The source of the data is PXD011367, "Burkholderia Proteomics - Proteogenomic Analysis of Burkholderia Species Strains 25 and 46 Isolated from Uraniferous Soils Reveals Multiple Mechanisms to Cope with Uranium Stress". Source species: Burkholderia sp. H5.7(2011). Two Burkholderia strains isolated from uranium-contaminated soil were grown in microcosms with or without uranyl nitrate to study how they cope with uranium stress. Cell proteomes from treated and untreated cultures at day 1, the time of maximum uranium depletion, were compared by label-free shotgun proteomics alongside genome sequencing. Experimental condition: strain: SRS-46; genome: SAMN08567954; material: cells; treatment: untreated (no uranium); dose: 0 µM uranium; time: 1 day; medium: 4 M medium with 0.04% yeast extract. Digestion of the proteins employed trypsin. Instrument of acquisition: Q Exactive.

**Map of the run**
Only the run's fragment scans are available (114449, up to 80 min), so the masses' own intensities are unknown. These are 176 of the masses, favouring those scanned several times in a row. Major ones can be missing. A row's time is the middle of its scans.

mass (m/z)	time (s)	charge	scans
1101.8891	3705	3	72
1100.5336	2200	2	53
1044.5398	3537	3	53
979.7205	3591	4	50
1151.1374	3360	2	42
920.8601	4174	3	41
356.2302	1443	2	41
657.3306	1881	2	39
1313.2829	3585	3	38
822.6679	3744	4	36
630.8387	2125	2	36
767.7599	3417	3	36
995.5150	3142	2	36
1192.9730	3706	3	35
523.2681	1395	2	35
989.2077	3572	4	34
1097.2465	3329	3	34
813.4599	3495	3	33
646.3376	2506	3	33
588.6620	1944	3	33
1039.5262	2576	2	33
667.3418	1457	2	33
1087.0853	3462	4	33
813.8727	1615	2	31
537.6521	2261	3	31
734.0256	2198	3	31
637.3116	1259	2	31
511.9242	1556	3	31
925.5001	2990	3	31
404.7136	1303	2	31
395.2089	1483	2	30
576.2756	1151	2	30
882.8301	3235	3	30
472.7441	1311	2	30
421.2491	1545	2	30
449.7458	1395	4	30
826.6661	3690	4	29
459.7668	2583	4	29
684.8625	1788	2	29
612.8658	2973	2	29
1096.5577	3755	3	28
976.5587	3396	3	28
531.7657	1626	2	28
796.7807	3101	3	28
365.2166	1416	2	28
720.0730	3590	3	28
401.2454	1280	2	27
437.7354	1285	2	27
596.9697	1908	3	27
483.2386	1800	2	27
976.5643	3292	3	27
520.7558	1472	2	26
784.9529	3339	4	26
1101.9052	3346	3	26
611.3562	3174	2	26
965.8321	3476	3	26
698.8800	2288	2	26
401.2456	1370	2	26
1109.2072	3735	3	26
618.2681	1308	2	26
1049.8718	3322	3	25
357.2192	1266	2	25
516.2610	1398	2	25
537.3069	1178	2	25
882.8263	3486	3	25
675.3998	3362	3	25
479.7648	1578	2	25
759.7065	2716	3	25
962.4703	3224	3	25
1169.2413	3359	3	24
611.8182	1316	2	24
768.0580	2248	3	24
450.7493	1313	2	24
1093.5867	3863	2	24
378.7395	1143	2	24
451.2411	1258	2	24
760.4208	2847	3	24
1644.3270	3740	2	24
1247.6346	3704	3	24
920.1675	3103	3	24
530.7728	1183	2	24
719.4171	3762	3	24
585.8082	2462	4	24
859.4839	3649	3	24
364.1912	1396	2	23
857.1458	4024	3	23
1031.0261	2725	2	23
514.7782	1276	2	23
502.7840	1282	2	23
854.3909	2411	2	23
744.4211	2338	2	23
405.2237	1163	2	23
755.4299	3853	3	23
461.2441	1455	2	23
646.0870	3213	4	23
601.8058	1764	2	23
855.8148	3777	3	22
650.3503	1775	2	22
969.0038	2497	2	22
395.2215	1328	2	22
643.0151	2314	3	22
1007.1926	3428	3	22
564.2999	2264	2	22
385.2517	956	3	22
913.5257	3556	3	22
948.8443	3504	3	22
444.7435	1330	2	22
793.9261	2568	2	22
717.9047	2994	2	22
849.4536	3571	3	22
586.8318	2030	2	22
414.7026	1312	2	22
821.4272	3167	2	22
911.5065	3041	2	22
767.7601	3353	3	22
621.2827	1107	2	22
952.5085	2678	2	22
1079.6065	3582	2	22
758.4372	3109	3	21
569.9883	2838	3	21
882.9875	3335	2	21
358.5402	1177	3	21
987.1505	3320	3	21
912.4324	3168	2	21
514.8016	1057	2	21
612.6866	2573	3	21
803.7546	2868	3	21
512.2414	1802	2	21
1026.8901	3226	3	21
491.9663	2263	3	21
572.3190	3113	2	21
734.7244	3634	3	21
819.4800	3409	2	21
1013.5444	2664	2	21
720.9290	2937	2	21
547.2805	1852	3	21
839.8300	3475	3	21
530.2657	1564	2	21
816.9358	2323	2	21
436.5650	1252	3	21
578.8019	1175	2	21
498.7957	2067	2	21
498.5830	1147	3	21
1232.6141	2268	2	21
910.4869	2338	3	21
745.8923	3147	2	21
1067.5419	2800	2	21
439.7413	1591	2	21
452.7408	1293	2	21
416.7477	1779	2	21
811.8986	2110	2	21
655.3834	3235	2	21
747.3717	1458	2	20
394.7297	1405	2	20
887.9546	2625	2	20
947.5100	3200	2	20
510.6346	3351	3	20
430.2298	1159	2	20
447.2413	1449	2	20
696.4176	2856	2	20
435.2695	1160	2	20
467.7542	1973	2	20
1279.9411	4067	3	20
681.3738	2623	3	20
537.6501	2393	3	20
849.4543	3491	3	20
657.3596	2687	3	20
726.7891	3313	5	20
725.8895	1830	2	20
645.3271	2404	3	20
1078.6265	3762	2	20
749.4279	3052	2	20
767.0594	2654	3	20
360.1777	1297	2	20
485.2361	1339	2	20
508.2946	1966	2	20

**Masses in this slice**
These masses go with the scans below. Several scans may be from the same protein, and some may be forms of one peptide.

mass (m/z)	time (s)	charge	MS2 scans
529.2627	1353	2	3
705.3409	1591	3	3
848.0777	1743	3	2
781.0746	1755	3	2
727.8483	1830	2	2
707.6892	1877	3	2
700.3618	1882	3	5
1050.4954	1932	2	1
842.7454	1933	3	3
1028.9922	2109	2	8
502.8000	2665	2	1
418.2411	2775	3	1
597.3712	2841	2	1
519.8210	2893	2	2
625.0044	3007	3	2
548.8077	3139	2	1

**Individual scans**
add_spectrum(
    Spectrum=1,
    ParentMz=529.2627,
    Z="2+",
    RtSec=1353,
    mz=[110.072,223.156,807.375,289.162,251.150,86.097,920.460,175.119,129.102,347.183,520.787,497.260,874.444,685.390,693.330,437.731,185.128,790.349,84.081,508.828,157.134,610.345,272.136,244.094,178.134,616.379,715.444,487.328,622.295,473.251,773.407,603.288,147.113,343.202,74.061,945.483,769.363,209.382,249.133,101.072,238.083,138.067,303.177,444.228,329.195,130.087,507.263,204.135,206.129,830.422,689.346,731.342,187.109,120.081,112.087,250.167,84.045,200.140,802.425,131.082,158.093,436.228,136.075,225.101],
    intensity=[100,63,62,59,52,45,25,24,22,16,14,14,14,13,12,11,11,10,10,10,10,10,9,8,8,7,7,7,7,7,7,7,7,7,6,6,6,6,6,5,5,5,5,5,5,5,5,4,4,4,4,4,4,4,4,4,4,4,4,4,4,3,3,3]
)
Likeliest peptide: HLNAAFDNR
Est. probability: 99%
Fragment annotation: immonium H = 110.072, a2 = 223.156, y7 = 807.375, y2 = 289.162, b2 = 251.150, immonium L/I = 86.097, y8 = 920.460, y1 = 175.119, b3-H2O = 347.183, y6 = 693.330, y7-NH3 = 790.349, y2-NH3 = 272.136, y5 = 622.295, b7 = 769.363, b5 = 507.263, immonium F = 120.081, immonium R-NH3 = 112.087, y1-NH3 = 158.093, b4 = 436.228

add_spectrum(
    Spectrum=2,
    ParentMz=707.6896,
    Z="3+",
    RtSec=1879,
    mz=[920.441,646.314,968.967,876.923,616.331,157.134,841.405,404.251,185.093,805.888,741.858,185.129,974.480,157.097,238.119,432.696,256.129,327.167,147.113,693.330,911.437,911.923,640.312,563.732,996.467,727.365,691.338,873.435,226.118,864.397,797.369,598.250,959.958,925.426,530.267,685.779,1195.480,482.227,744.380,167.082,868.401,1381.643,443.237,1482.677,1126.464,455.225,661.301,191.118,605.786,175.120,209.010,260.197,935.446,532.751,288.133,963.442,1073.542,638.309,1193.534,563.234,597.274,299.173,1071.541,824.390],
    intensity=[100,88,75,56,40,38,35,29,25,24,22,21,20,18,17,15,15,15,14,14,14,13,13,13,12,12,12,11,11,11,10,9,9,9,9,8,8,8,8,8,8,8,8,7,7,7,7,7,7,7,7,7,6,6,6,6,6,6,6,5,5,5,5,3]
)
Likeliest peptide: no reliable match

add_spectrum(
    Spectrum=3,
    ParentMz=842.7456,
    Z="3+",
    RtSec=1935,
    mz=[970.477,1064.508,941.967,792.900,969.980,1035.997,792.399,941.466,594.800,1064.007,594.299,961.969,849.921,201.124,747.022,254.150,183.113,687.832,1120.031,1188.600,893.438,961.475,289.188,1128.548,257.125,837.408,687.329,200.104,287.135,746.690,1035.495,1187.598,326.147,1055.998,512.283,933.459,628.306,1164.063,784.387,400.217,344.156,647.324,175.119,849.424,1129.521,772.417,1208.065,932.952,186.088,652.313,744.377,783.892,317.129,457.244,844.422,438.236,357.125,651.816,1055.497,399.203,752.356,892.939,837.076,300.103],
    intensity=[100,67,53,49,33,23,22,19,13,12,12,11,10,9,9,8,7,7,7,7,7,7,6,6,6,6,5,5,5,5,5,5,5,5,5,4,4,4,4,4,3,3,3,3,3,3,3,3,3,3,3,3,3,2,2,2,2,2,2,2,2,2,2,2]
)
Likeliest peptide: LSAQGMGPSNPIADNATEAGRAQNR
Est. probability: 99%
Fragment annotation: y19^2+ = 969.980, y15^2+ = 792.399, y18^2+ = 941.466, y11^2+ iso1 = 594.800, y21^2+ = 1064.007, y11^2+ = 594.299, b2 = 201.124, b3-H2O = 254.150, b2-H2O = 183.113, y13^2+ iso1 = 687.832, y11 iso1 = 1188.600, int. AQG = 257.125, precursor-NH3^3+ iso1 = 837.408, y13^2+ = 687.329, int. SAQ = 287.135, y20^2+ = 1035.495, y11 = 1187.598, b22^2+ iso1 = 1055.998, y18-NH3^2+ iso1 = 933.459, y15-NH3^2+ iso1 = 784.387, b4 = 400.217, int. SAQG = 344.156, y1 = 175.119, y16^2+ = 849.424, y7 = 772.417, y18-NH3^2+ = 932.952, y12^2+ iso1 = 652.313, y15-NH3^2+ = 783.892, int. QGM = 317.129, b5 = 457.244, y12^2+ = 651.816, b22^2+ = 1055.497, y22^3+ = 752.356, y17^2+ = 892.939, precursor-NH3^3+ = 837.076

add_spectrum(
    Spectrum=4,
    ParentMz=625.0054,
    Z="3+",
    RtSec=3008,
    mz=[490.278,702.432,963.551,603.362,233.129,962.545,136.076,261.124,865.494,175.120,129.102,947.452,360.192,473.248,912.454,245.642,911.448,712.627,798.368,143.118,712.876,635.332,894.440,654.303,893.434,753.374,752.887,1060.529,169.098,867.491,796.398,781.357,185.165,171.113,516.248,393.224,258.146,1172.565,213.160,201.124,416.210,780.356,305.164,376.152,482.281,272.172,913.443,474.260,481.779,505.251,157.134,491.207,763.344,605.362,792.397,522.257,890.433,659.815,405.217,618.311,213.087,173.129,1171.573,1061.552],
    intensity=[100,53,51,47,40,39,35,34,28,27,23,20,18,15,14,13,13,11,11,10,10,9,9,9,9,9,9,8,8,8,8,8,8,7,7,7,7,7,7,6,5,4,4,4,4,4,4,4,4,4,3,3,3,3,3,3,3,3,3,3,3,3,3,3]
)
Likeliest peptide: EFKETYLPYVLPAFR
Est. probability: 99%
Fragment annotation: y4 = 490.278, y6 = 702.432, y5 = 603.362, int. PY-CO = 233.129, y8 = 962.545, immonium Y = 136.076, int. PY = 261.124, y7 = 865.494, y1 = 175.120, int. PYV = 360.192, y4-NH3 = 473.248, b7 iso1 = 912.454, y4^2+ = 245.642, b7 = 911.448, b6 = 798.368, b7-NH3 = 894.440, b7-H2O = 893.434, int. PA = 169.098, int. VL-CO = 185.165, b4-H2O = 516.248, y3 = 393.224, int. KE = 258.146, int. VL = 213.160, b6-H2O = 780.356, y2-NH3 = 305.164, y8^2+ iso1 = 482.281, y8^2+ = 481.779, int. KETY = 522.257, b3 = 405.217, b9 = 1171.573

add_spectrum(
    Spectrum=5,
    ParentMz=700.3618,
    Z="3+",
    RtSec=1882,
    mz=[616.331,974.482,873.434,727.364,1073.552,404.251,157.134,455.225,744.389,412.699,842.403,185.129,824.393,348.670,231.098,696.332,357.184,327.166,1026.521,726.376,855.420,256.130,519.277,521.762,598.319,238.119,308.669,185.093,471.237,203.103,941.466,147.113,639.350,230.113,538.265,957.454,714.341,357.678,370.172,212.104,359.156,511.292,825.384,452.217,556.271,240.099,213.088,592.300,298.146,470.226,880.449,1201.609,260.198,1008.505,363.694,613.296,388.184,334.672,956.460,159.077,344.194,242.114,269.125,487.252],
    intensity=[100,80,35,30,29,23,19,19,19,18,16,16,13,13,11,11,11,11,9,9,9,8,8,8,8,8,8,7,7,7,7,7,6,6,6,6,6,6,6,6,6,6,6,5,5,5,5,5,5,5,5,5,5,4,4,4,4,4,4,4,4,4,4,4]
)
Likeliest peptide: LAPSAAQTGTQVTEQPDGSLK
Est. probability: 99%
Fragment annotation: y6 = 616.331, y9 = 974.482, y8 = 873.434, y7-NH3 = 727.364, y10 = 1073.552, y4 = 404.251, a2 = 157.134, int. PSAAQ = 455.225, y7 = 744.389, b2 = 185.129, int. TE = 231.098, int. APSA = 327.166, b11 = 1026.521, y7-H2O = 726.376, y8-H2O = 855.420, int. APS = 256.130, y5 = 519.277, y6-H2O = 598.319, int. APS-H2O = 238.119, y6^2+ = 308.669, int. PS = 185.093, int. TE-CO = 203.103, y1 = 147.113, b7 = 639.350, int. QT = 230.113, y9-NH3 = 957.454, int. QT-H2O = 212.104, int. TEQ = 359.156, b6 = 511.292, int. PSAAQT = 556.271, int. PD = 213.088, y11-H2O^2+ = 592.300, int. PDGSL = 470.226, b10-H2O = 880.449, y11 = 1201.609, y2 = 260.198, b11-H2O = 1008.505, y7-H2O^2+ = 363.694, int. QTGT = 388.184, int. SA = 159.077

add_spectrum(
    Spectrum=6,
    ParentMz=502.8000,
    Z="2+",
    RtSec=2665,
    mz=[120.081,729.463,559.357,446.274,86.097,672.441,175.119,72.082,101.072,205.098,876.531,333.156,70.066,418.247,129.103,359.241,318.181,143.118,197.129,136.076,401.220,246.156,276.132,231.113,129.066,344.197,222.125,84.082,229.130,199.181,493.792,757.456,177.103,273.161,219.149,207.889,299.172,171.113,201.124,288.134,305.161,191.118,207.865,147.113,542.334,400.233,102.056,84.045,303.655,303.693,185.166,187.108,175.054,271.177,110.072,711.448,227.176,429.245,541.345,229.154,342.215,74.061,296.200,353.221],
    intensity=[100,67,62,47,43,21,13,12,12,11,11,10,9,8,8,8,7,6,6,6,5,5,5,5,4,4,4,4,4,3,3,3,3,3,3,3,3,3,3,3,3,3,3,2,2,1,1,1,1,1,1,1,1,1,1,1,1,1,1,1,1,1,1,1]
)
Likeliest peptide: GAFGLLSIAR
Est. probability: 99%
Fragment annotation: immonium F = 120.081, y7 = 729.463, y5 = 559.357, y4 = 446.274, immonium L/I = 86.097, y6 = 672.441, y1 = 175.119, a2 = 101.072, int. FG = 205.098, y8 = 876.531, b4 = 333.156, y3 = 359.241, int. FGL = 318.181, int. GL-CO = 143.118, y2 = 246.156, b3 = 276.132, b2 = 129.066, y2-NH3 = 229.130, int. LL-CO = 199.181, precursor-H2O^2+ = 493.792, int. FG-CO = 177.103, int. GL = 171.113, int. LS = 201.124, a4 = 305.161, y5-NH3 = 542.334, y5-H2O^2+ = 271.177, y7-H2O = 711.448, int. LL = 227.176, y4-NH3 = 429.245, y5-H2O = 541.345, y3-NH3 = 342.215

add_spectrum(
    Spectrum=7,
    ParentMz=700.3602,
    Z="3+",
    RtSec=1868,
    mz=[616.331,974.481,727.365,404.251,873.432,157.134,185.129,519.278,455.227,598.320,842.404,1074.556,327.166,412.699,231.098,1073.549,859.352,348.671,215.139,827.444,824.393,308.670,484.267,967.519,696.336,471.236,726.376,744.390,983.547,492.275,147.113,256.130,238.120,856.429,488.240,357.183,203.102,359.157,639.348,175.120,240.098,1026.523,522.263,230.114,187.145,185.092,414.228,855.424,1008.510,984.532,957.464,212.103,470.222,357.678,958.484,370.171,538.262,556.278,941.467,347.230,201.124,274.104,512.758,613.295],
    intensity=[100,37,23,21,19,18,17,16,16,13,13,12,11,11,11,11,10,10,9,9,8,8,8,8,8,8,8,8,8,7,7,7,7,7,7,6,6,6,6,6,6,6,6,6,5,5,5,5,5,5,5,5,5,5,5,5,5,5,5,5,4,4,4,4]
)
Same precursor as scan 5 and at about the same time. The peaks in common include that scan's y4, y5, y6, y6^2+, y7, y8, y9 and y10.
Likeliest peptide: LAPSAAQTGTQVTEQPDGSLK
Est. probability: 99%
Fragment annotation: y6 = 616.331, y9 = 974.481, y7-NH3 = 727.365, y4 = 404.251, y8 = 873.432, a2 = 157.134, b2 = 185.129, y5 = 519.278, int. PSAAQ = 455.227, y6-H2O = 598.320, y10 iso1 = 1074.556, int. APSA = 327.166, int. TE = 231.098, y10 = 1073.549, y6^2+ = 308.670, y7-H2O = 726.376, y7 = 744.390, y1 = 147.113, int. APS = 256.130, int. APS-H2O = 238.120, int. TE-CO = 203.102, int. TEQ = 359.157, b7 = 639.348, b11 = 1026.523, int. QT = 230.114, int. PS = 185.092, y8-H2O = 855.424, b11-H2O = 1008.510, int. QT-H2O = 212.103, int. PDGSL = 470.222, int. PSAAQT = 556.278, y3 = 347.230, int. VT = 201.124

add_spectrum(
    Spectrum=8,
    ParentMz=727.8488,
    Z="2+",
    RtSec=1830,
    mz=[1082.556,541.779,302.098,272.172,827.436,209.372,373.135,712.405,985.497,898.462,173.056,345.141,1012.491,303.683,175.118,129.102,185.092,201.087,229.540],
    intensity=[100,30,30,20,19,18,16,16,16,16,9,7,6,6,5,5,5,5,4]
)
Likeliest peptide: DADAPSADAQQLPR
Est. probability: 99%
Fragment annotation: y10 = 1082.556, y10^2+ = 541.779, b3 = 302.098, y2 = 272.172, y7 = 827.436, b4 = 373.135, y6 = 712.405, y9 = 985.497, y8 = 898.462, a4 = 345.141, y1 = 175.118, int. PS = 185.092

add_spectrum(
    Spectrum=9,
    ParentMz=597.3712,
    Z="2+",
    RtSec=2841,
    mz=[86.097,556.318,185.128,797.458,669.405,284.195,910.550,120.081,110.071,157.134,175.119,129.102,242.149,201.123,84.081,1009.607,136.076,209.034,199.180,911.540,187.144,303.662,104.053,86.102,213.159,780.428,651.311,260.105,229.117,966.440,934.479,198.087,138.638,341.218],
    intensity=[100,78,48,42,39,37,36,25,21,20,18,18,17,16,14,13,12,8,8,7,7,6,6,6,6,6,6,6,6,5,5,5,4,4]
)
Likeliest peptide: ALVLQLPGLNR
Est. probability: 99%
Fragment annotation: immonium L/I = 86.097, y5 = 556.318, b2 = 185.128, y7 = 797.458, y6 = 669.405, b3 = 284.195, y8 = 910.550, a2 = 157.134, y1 = 175.119, int. LQ = 242.149, y9 = 1009.607, int. LV = 213.159, y7-NH3 = 780.428, int. VLQ = 341.218

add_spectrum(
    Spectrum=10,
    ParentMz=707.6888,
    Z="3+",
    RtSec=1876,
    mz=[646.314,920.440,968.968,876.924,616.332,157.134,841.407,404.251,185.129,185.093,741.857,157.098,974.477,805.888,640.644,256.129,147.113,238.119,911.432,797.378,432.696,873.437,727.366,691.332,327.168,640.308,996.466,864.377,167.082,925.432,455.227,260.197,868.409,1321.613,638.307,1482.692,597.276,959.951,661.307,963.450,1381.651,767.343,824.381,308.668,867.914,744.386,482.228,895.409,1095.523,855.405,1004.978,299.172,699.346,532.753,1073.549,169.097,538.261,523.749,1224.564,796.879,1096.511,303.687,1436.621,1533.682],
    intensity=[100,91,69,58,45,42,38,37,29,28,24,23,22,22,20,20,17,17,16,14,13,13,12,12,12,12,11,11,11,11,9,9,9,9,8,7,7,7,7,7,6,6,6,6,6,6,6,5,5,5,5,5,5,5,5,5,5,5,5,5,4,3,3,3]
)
Compared with scan 5, the neutral mass is about 21.98 Da heavier. The peaks in common include that scan's b2, y1, y2, y4, y6, y6^2+ and y7. Moved by the same mass: scan 5's y8 to 895.409, y9 to 996.466, y10 to 1095.523.
Likeliest peptide: LAPSAAQTGTQVTEQPDGSLK plus a sodium ion in place of a proton (+21.982 Da), site not determined
Est. probability: 90%
Fragment annotation: y19^3+ = 646.314, y18^2+ = 920.440, y19^2+ = 968.968, y17^2+ = 876.924, y6 = 616.332, a2 = 157.134, y16^2+ = 841.407, y4 = 404.251, b2 = 185.129, int. PS = 185.093, y14^2+ = 741.857, int. PS-CO = 157.098, y15^2+ = 805.888, int. APS = 256.129, y1 = 147.113, int. APS-H2O = 238.119, y18-H2O^2+ = 911.432, y15-NH3^2+ = 797.378, y7-NH3 = 727.366, y13^2+ = 691.332, int. APSA = 327.168, y9 = 996.466, int. PS-H2O = 167.082, int. PSAAQ = 455.227, y2 = 260.197, y17-NH3^2+ = 868.409, y14 = 1482.692, y19-H2O^2+ = 959.951, y13 = 1381.651, y6^2+ = 308.668, y17-H2O^2+ = 867.914, y7 = 744.386, y8 = 895.409, y10 = 1095.523, int. AP = 169.097, y15-H2O^2+ = 796.879

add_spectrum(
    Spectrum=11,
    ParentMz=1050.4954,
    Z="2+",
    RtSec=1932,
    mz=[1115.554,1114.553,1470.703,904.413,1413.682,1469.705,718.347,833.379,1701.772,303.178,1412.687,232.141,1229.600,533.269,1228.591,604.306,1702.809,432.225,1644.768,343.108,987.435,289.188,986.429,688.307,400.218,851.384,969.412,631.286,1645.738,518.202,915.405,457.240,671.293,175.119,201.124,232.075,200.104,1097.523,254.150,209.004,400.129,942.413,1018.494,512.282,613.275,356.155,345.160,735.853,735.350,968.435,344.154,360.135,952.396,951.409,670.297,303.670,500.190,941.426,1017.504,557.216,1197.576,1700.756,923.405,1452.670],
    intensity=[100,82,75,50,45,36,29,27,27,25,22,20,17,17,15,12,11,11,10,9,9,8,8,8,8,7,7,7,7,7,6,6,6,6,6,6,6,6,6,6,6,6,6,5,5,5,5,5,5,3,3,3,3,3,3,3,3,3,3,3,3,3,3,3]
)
Likeliest peptide: unidentified

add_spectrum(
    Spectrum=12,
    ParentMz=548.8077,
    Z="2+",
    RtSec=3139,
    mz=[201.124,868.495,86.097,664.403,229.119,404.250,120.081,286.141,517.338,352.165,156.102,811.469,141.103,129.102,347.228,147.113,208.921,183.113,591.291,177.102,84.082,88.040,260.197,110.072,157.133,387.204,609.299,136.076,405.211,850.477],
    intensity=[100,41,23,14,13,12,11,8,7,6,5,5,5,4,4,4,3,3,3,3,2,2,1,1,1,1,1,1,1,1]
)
Likeliest peptide: DIGFFLGSLK
Est. probability: 99%
Fragment annotation: a2 = 201.124, y8 = 868.495, immonium L/I = 86.097, y6 = 664.403, b2 = 229.119, y4 = 404.250, immonium F = 120.081, b3 = 286.141, y5 = 517.338, int. GFF = 352.165, y7 = 811.469, y1-H2O = 129.102, y3 = 347.228, y1 = 147.113, immonium K-NH3 = 84.082, a1 = 88.040, y2 = 260.197, int. FLGS = 405.211, y8-H2O = 850.477

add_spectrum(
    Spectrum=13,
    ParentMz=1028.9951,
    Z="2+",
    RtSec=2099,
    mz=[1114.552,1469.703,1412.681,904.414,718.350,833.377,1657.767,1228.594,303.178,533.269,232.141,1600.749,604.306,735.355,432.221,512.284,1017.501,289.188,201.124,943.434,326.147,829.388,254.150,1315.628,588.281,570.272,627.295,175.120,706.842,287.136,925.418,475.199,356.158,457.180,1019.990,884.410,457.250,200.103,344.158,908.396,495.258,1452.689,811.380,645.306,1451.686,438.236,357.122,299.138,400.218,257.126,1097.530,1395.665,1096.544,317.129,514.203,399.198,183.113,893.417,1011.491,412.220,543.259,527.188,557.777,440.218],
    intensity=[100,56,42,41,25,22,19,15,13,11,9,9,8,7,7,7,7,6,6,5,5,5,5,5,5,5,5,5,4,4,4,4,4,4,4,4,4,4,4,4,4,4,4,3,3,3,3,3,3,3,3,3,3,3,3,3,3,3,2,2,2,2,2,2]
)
Compared with scan 3, this peptide measures about 469.24 Da lighter. Recurring here: that scan's b2, b4 and y1. Moved by the same mass, divided by the ion's charge: that scan's y7 to 303.178 (y3 here), y11 to 718.350 (y7 here), y15^2+ to 557.777 (y11^2+ here), y18^2+ to 706.842 (y14^2+ here), y19^2+ to 735.355 (y15^2+ here).
Likeliest peptide: LSAQGMGPSNPIADNATEAGR
Est. probability: 99%
Fragment annotation: y11 = 1114.552, y15 = 1469.703, y14 = 1412.681, y9 = 904.414, y7 = 718.350, y8 = 833.377, y17 = 1657.767, y12 = 1228.594, y3 = 303.178, y5 = 533.269, y2 = 232.141, y16 = 1600.749, y6 = 604.306, y15^2+ = 735.355, y4 = 432.221, y10 = 1017.501, b2 = 201.124, b10 = 943.434, b9 = 829.388, b3-H2O = 254.150, y13 = 1315.628, b6 = 588.281, b6-H2O = 570.272, b7-H2O = 627.295, y1 = 175.120, y14^2+ = 706.842, int. SAQ = 287.136, b10-H2O = 925.418, int. GPSN = 356.158, precursor-H2O^2+ = 1019.990, y18-H2O^2+ = 884.410, int. AQ = 200.103, int. SAQG = 344.158, y15-NH3 = 1452.689, b9-H2O = 811.380, b7 = 645.306, y15-H2O = 1451.686, int. PSN = 299.138, b4 = 400.218, int. AQG = 257.126, y11-NH3 = 1097.530, y14-NH3 = 1395.665, y11-H2O = 1096.544, int. QGM = 317.129, b2-H2O = 183.113, y18^2+ = 893.417, int. SNPI = 412.220, y11^2+ = 557.777, b5-NH3 = 440.218

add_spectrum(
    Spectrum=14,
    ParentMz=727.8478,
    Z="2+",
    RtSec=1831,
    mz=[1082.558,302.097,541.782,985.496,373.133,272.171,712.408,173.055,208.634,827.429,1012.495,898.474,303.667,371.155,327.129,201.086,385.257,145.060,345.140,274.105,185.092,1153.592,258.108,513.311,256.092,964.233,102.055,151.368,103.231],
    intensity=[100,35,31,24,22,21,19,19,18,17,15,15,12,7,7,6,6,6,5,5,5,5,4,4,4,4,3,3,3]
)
Same precursor as scan 8 and at about the same time. Shared peaks include scan 8's b4, y2, y6, y7, y8, y9, y10 and y10^2+.
Likeliest peptide: DADAPSADAQQLPR
Est. probability: 99%
Fragment annotation: y10 = 1082.558, b3 = 302.097, y10^2+ = 541.782, y9 = 985.496, b4 = 373.133, y2 = 272.171, y6 = 712.408, y7 = 827.429, y8 = 898.474, int. DAPS = 371.155, y3 = 385.257, a4 = 345.140, a3 = 274.105, int. PS = 185.092, y11 = 1153.592, int. ADA = 258.108, y4 = 513.311

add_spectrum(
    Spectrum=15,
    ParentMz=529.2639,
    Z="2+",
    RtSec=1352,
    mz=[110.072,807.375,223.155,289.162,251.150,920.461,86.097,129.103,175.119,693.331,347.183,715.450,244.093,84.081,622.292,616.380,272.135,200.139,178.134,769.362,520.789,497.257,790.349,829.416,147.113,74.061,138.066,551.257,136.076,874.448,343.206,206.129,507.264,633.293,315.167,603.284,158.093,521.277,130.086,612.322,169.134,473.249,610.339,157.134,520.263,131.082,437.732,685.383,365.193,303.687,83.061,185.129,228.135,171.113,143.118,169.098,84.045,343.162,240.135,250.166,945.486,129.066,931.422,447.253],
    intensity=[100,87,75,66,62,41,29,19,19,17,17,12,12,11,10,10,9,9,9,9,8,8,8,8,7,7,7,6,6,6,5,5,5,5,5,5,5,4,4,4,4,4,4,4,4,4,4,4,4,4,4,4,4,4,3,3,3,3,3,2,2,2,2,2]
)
Same precursor as scan 1 and at about the same time. Recurring here: that scan's b5, b7, y1, y2, y5, y6, y7 and y8.
Likeliest peptide: HLNAAFDNR
Est. probability: 99%
Fragment annotation: immonium H = 110.072, y7 = 807.375, a2 = 223.155, y2 = 289.162, b2 = 251.150, y8 = 920.461, immonium L/I = 86.097, y1 = 175.119, y6 = 693.331, b3-H2O = 347.183, y5 = 622.292, y2-NH3 = 272.135, int. LN-CO = 200.139, b7 = 769.362, y7-NH3 = 790.349, y4 = 551.257, b5 = 507.264, y1-NH3 = 158.093, b3 = 365.193, int. LN = 228.135
Likely also present: AGDVVAIREK (2+), giving b2 = 129.066, y1 = 147.113, b3 = 244.093, b4 = 343.162, y5 = 616.380, y6 = 715.450

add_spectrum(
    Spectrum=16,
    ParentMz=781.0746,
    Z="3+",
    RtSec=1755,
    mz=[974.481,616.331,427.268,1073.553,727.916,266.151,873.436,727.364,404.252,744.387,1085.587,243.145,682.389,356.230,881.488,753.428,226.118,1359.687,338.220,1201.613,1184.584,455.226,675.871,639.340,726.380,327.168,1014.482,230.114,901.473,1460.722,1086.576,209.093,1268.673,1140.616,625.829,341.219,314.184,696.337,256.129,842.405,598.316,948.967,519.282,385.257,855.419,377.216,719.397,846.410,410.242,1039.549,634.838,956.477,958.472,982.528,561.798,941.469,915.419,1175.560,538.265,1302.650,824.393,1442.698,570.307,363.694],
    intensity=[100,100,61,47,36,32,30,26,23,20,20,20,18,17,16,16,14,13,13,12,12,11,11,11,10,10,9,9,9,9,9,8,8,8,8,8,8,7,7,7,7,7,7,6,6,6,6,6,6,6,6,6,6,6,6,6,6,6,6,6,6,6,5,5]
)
Against scan 5, the neutral mass is about 242.14 Da heavier. Shared peaks include scan 5's y4, y5, y6, y7, y8, y9, y10 and y11. Shifted by that mass: that scan's b2 to 427.268 (b4 here), b6 to 753.428 (b8 here), b7 to 881.488 (b9 here), b11 to 1268.673 (b13 here).
Likeliest peptide: NKLAPSAAQTGTQVTEQPDGSLK
Est. probability: 99%
Fragment annotation: y9 = 974.481, y6 = 616.331, b4 = 427.268, y10 = 1073.553, y8 = 873.436, y7-NH3 = 727.364, y4 = 404.252, y7 = 744.387, b2 = 243.145, b7 = 682.389, b3 = 356.230, b9 = 881.488, b8 = 753.428, b2-NH3 = 226.118, y13 = 1359.687, b3-H2O = 338.220, y11 = 1201.613, y11-NH3 = 1184.584, int. PSAAQ = 455.226, y7-H2O = 726.380, int. APSA = 327.168, int. QT = 230.114, y14 = 1460.722, b13 = 1268.673, b12 = 1140.616, b13-H2O^2+ = 625.829, int. APS = 256.129, y6-H2O = 598.316, y19-H2O^2+ = 948.967, y5 = 519.282, y8-H2O = 855.419, b8^2+ = 377.216, b4-NH3 = 410.242, b11 = 1039.549, b13^2+ = 634.838, y9-H2O = 956.477, b10 = 982.528, b12-H2O^2+ = 561.798, y12 = 1302.650, y14-H2O = 1442.698, y7-H2O^2+ = 363.694

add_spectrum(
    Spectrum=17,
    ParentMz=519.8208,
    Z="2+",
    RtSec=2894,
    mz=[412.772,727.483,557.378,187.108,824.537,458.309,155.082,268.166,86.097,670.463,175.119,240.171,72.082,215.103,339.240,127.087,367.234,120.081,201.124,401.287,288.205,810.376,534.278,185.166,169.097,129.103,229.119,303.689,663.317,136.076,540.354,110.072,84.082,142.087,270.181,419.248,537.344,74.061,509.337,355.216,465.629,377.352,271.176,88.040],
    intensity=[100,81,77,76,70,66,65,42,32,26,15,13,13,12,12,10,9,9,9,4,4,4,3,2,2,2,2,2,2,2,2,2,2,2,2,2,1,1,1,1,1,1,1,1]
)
Likeliest peptide: DVPGIVGLLR
Est. probability: 99%
Fragment annotation: y8^2+ = 412.772, y7 = 727.483, y5 = 557.378, a2 = 187.108, y8 = 824.537, y4 = 458.309, int. PG = 155.082, int. PGI = 268.166, immonium L/I = 86.097, y6 = 670.463, y1 = 175.119, immonium V = 72.082, b2 = 215.103, int. PG-CO = 127.087, int. VPGI = 367.234, y3 = 401.287, y2 = 288.205, y5-NH3 = 540.354, int. GIV = 270.181, int. PGIVGL = 537.344, y2-NH3 = 271.176, a1 = 88.040

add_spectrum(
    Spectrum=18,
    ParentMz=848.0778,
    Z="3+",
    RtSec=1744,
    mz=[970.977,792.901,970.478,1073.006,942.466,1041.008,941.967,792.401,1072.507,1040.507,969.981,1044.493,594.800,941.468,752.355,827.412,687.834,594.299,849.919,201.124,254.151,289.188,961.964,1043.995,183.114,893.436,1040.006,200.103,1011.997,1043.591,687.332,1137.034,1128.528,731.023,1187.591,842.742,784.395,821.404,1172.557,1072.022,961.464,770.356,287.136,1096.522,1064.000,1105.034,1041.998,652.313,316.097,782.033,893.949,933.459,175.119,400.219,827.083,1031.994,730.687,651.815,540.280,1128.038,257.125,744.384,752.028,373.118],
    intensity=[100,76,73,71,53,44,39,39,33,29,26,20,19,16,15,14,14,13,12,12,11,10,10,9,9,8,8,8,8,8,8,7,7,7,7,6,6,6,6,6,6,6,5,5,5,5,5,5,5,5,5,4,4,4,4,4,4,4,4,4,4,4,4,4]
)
Against scan 3, this peptide measures about 16.00 Da heavier. The peaks in common include scan 3's y1, y11, y11^2+, y12^2+, y13^2+, y15^2+, y18^2+ and y19^2+.
Likeliest peptide: LSAQGM(ox)GPSNPIADNATEAGRAQNR
Est. probability: 90%
Fragment annotation: y15^2+ = 792.401, y19^2+ = 969.981, y18^2+ = 941.468, y11^2+ = 594.299, b2 = 201.124, b3-H2O = 254.151, y19-NH3^2+ iso1 = 961.964, b2-H2O = 183.114, y13^2+ = 687.332, y11 = 1187.591, y19-NH3^2+ = 961.464, y12^2+ iso1 = 652.313, y1 = 175.119, b4 = 400.219, y12^2+ = 651.815, b6-CH4SO = 540.280

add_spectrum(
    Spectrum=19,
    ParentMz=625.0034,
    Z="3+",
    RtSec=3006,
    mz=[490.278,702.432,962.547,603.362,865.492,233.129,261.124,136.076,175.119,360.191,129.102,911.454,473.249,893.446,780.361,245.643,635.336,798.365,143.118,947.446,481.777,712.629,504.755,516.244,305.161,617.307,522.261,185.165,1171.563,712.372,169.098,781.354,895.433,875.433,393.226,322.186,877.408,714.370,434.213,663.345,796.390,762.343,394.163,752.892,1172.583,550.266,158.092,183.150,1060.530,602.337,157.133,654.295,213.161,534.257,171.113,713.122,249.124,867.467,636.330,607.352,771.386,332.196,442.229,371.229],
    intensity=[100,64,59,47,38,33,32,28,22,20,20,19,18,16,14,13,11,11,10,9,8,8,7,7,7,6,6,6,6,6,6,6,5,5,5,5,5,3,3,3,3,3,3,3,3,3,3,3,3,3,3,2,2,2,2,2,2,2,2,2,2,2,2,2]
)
Same precursor as scan 4 and at about the same time. The peaks in common include scan 4's y3, y4, y4^2+, y5, y6, y7, y8 and y8^2+.
Likeliest peptide: EFKETYLPYVLPAFR
Est. probability: 99%
Fragment annotation: y4 = 490.278, y6 = 702.432, y8 = 962.547, y5 = 603.362, y7 = 865.492, int. PY-CO = 233.129, int. PY = 261.124, immonium Y = 136.076, y1 = 175.119, int. PYV = 360.191, b7 = 911.454, y4-NH3 = 473.249, b7-H2O = 893.446, b6-H2O = 780.361, y4^2+ = 245.643, b6 = 798.365, y8^2+ = 481.777, b8^2+ = 504.755, b4-H2O = 516.244, y2-NH3 = 305.161, int. VL-CO = 185.165, b9 = 1171.563, int. PA = 169.098, y3 = 393.226, y2 = 322.186, int. ETY = 394.163, y1-NH3 = 158.092, int. VL = 213.161, b4 = 534.257, a2 = 249.124

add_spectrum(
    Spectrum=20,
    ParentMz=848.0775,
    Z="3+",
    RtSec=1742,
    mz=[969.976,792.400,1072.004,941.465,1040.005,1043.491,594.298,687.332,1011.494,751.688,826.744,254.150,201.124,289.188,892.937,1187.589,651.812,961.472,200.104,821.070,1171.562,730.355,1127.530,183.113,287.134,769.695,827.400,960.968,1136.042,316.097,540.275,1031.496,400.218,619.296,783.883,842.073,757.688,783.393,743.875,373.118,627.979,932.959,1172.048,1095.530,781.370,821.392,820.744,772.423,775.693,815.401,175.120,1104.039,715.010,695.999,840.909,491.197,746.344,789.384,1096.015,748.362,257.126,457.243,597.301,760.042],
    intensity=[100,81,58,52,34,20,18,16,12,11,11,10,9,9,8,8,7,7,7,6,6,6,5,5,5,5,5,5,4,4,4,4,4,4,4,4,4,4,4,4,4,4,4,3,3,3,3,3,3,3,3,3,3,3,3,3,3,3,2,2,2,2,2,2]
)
Same precursor as scan 18 and at about the same time. The peaks in common include that scan's y1, y11, y11^2+, y12^2+, y13^2+, y15^2+, y18^2+ and y19^2+.
Likeliest peptide: LSAQGM(ox)GPSNPIADNATEAGRAQNR
Est. probability: 99%
Fragment annotation: y19^2+ = 969.976, y15^2+ = 792.400, y21^2+ = 1072.004, y18^2+ = 941.465, y21-CH4SO^2+ = 1040.005, y20^2+ = 1043.491, y11^2+ = 594.298, y13^2+ = 687.332, y20-CH4SO^2+ = 1011.494, precursor-CH4SO^3+ = 826.744, b3-H2O = 254.150, b2 = 201.124, y17^2+ = 892.937, y11 = 1187.589, y12^2+ = 651.812, y19-NH3^2+ = 961.472, int. AQ = 200.104, y23^2+ = 1171.562, b23^2+ = 1127.530, b2-H2O = 183.113, int. SAQ = 287.134, y19-H2O^2+ = 960.968, y22^2+ = 1136.042, b4 = 400.218, y15-NH3^2+ = 783.883, precursor-H2O^3+ = 842.073, y22^3+ = 757.688, y15-H2O^2+ = 783.393, y14^2+ = 743.875, y18-NH3^2+ = 932.959, y23^3+ = 781.370, y7 = 772.423, y1 = 175.120, y22-CH4SO^2+ = 1104.039, y16-NH3^2+ = 840.909, int. AQG = 257.126, b5 = 457.243, b7-CH4SO = 597.301

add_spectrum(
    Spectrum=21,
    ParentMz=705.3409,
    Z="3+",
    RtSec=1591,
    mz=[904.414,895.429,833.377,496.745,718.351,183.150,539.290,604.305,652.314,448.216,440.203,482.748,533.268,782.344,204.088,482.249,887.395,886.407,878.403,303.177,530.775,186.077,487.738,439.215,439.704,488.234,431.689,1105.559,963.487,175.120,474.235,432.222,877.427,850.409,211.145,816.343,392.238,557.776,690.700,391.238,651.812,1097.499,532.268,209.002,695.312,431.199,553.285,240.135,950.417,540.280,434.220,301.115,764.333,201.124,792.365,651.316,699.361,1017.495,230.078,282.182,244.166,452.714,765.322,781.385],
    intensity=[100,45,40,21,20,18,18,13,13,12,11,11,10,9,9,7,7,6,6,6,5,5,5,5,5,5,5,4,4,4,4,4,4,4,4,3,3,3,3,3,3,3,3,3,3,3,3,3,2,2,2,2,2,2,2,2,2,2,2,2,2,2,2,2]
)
Compared with scan 13, this peptide measures about 57.03 Da heavier. Recurring here: scan 13's y4, y5, y6, y7, y8, y9, y10 and y11^2+. Shifted by that mass: scan 13's b9 to 886.407.
Likeliest peptide: (cam)-LSAQGMGPSNPIADNATEAGR
Est. probability: 55%
Alternatives: LSAQGM(cam)GPSNPIADNATEAGR, 15%
Fragment annotation (first sequence): y9 = 904.414, y8 = 833.377, y7 = 718.351, int. PI-CO = 183.150, y6 = 604.305, y5 = 533.268, b8-NH3 = 782.344, y9-NH3 = 887.395, b9 = 886.407, y3 = 303.177, y1 = 175.120, y4 = 432.222, int. PI = 211.145, y8-NH3 = 816.343, y11^2+ = 557.776, b11 = 1097.499, b2-H2O = 240.135, int. ADN = 301.115, y16-NH3^2+ = 792.365, y10 = 1017.495, int. DN = 230.078, int. PIA = 282.182, y9^2+ = 452.714

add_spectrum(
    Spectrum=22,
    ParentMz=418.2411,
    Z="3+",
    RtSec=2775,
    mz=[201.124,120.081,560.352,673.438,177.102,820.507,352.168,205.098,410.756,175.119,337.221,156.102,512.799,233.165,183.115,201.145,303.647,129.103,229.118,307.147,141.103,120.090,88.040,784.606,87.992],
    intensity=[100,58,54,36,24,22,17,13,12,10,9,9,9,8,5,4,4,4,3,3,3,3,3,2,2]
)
Against scan 12, this peptide measures about 156.10 Da heavier. The peaks in common include that scan's b2. Moved by the same mass: that scan's y4 to 560.352 (y5 here), y5 to 673.438 (y6 here), y6 to 820.507 (y7 here).
Likeliest peptide: DIGFFLGSLKR
Est. probability: 99%
Fragment annotation: a2 = 201.124, immonium F = 120.081, y5 = 560.352, y6 = 673.438, int. GF-CO = 177.102, y7 = 820.507, int. GFF = 352.168, int. GF = 205.098, y7^2+ = 410.756, y1 = 175.119, y6^2+ = 337.221, y9^2+ = 512.799, b2 = 229.118, a1 = 88.040

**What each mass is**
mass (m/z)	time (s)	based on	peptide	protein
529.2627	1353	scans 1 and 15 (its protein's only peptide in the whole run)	HLNAAFDNR	Spermidine synthase (A0AB74D6V5) (rests on one peptide)
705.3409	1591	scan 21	(cam)-LSAQGMGPSNPIADNATEAGR (uncertain)	a variant or close relative of Membrane protein (A0A0J5WAU3), if the peptide is right
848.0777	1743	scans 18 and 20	LSAQGM(ox)GPSNPIADNATEAGRAQNR	a variant or close relative of Membrane protein (A0A0J5WAU3)
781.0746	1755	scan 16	NKLAPSAAQTGTQVTEQPDGSLK	Membrane protein (A0A0J5WAU3)
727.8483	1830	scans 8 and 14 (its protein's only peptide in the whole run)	DADAPSADAQQLPR	tatA (rests on one peptide)
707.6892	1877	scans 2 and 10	LAPSAAQTGTQVTEQPDGSLK with a sodium ion in place of a proton (+21.982 Da); the site is not settled	Membrane protein (A0A0J5WAU3)
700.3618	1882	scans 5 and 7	LAPSAAQTGTQVTEQPDGSLK	Membrane protein (A0A0J5WAU3)
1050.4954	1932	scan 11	unknown	-
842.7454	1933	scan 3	LSAQGMGPSNPIADNATEAGRAQNR	a variant or close relative of Membrane protein (A0A0J5WAU3)
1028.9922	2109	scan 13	LSAQGMGPSNPIADNATEAGR	a variant or close relative of Membrane protein (A0A0J5WAU3)
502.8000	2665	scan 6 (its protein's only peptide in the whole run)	GAFGLLSIAR	cepR (rests on one peptide)
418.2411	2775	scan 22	DIGFFLGSLKR	PrnB (A0AAW3ML78)
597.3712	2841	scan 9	ALVLQLPGLNR	PrnB (A0AAW3ML78)
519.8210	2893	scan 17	DVPGIVGLLR	PrnB (A0AAW3ML78)
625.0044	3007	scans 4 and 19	EFKETYLPYVLPAFR	PrnB (A0AAW3ML78)
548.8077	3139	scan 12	DIGFFLGSLK	PrnB (A0AAW3ML78)

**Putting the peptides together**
- Scans 3, 5, 7, 10, 13, 16, 18 and 20: 4 peptides of Membrane protein (VL15_30225, A0A0J5WAU3, Burkholderia cepacia) or of its close relatives. Scan 21 may belong here too.
- Scans 4, 9, 12, 17, 19 and 22: 5 peptides of PrnB (WJ96_00505, A0AAW3ML78, Burkholderia ubonensis). These scans cover residues 28-38, 41-50, 73-83 and 248-262 of its 362 residues.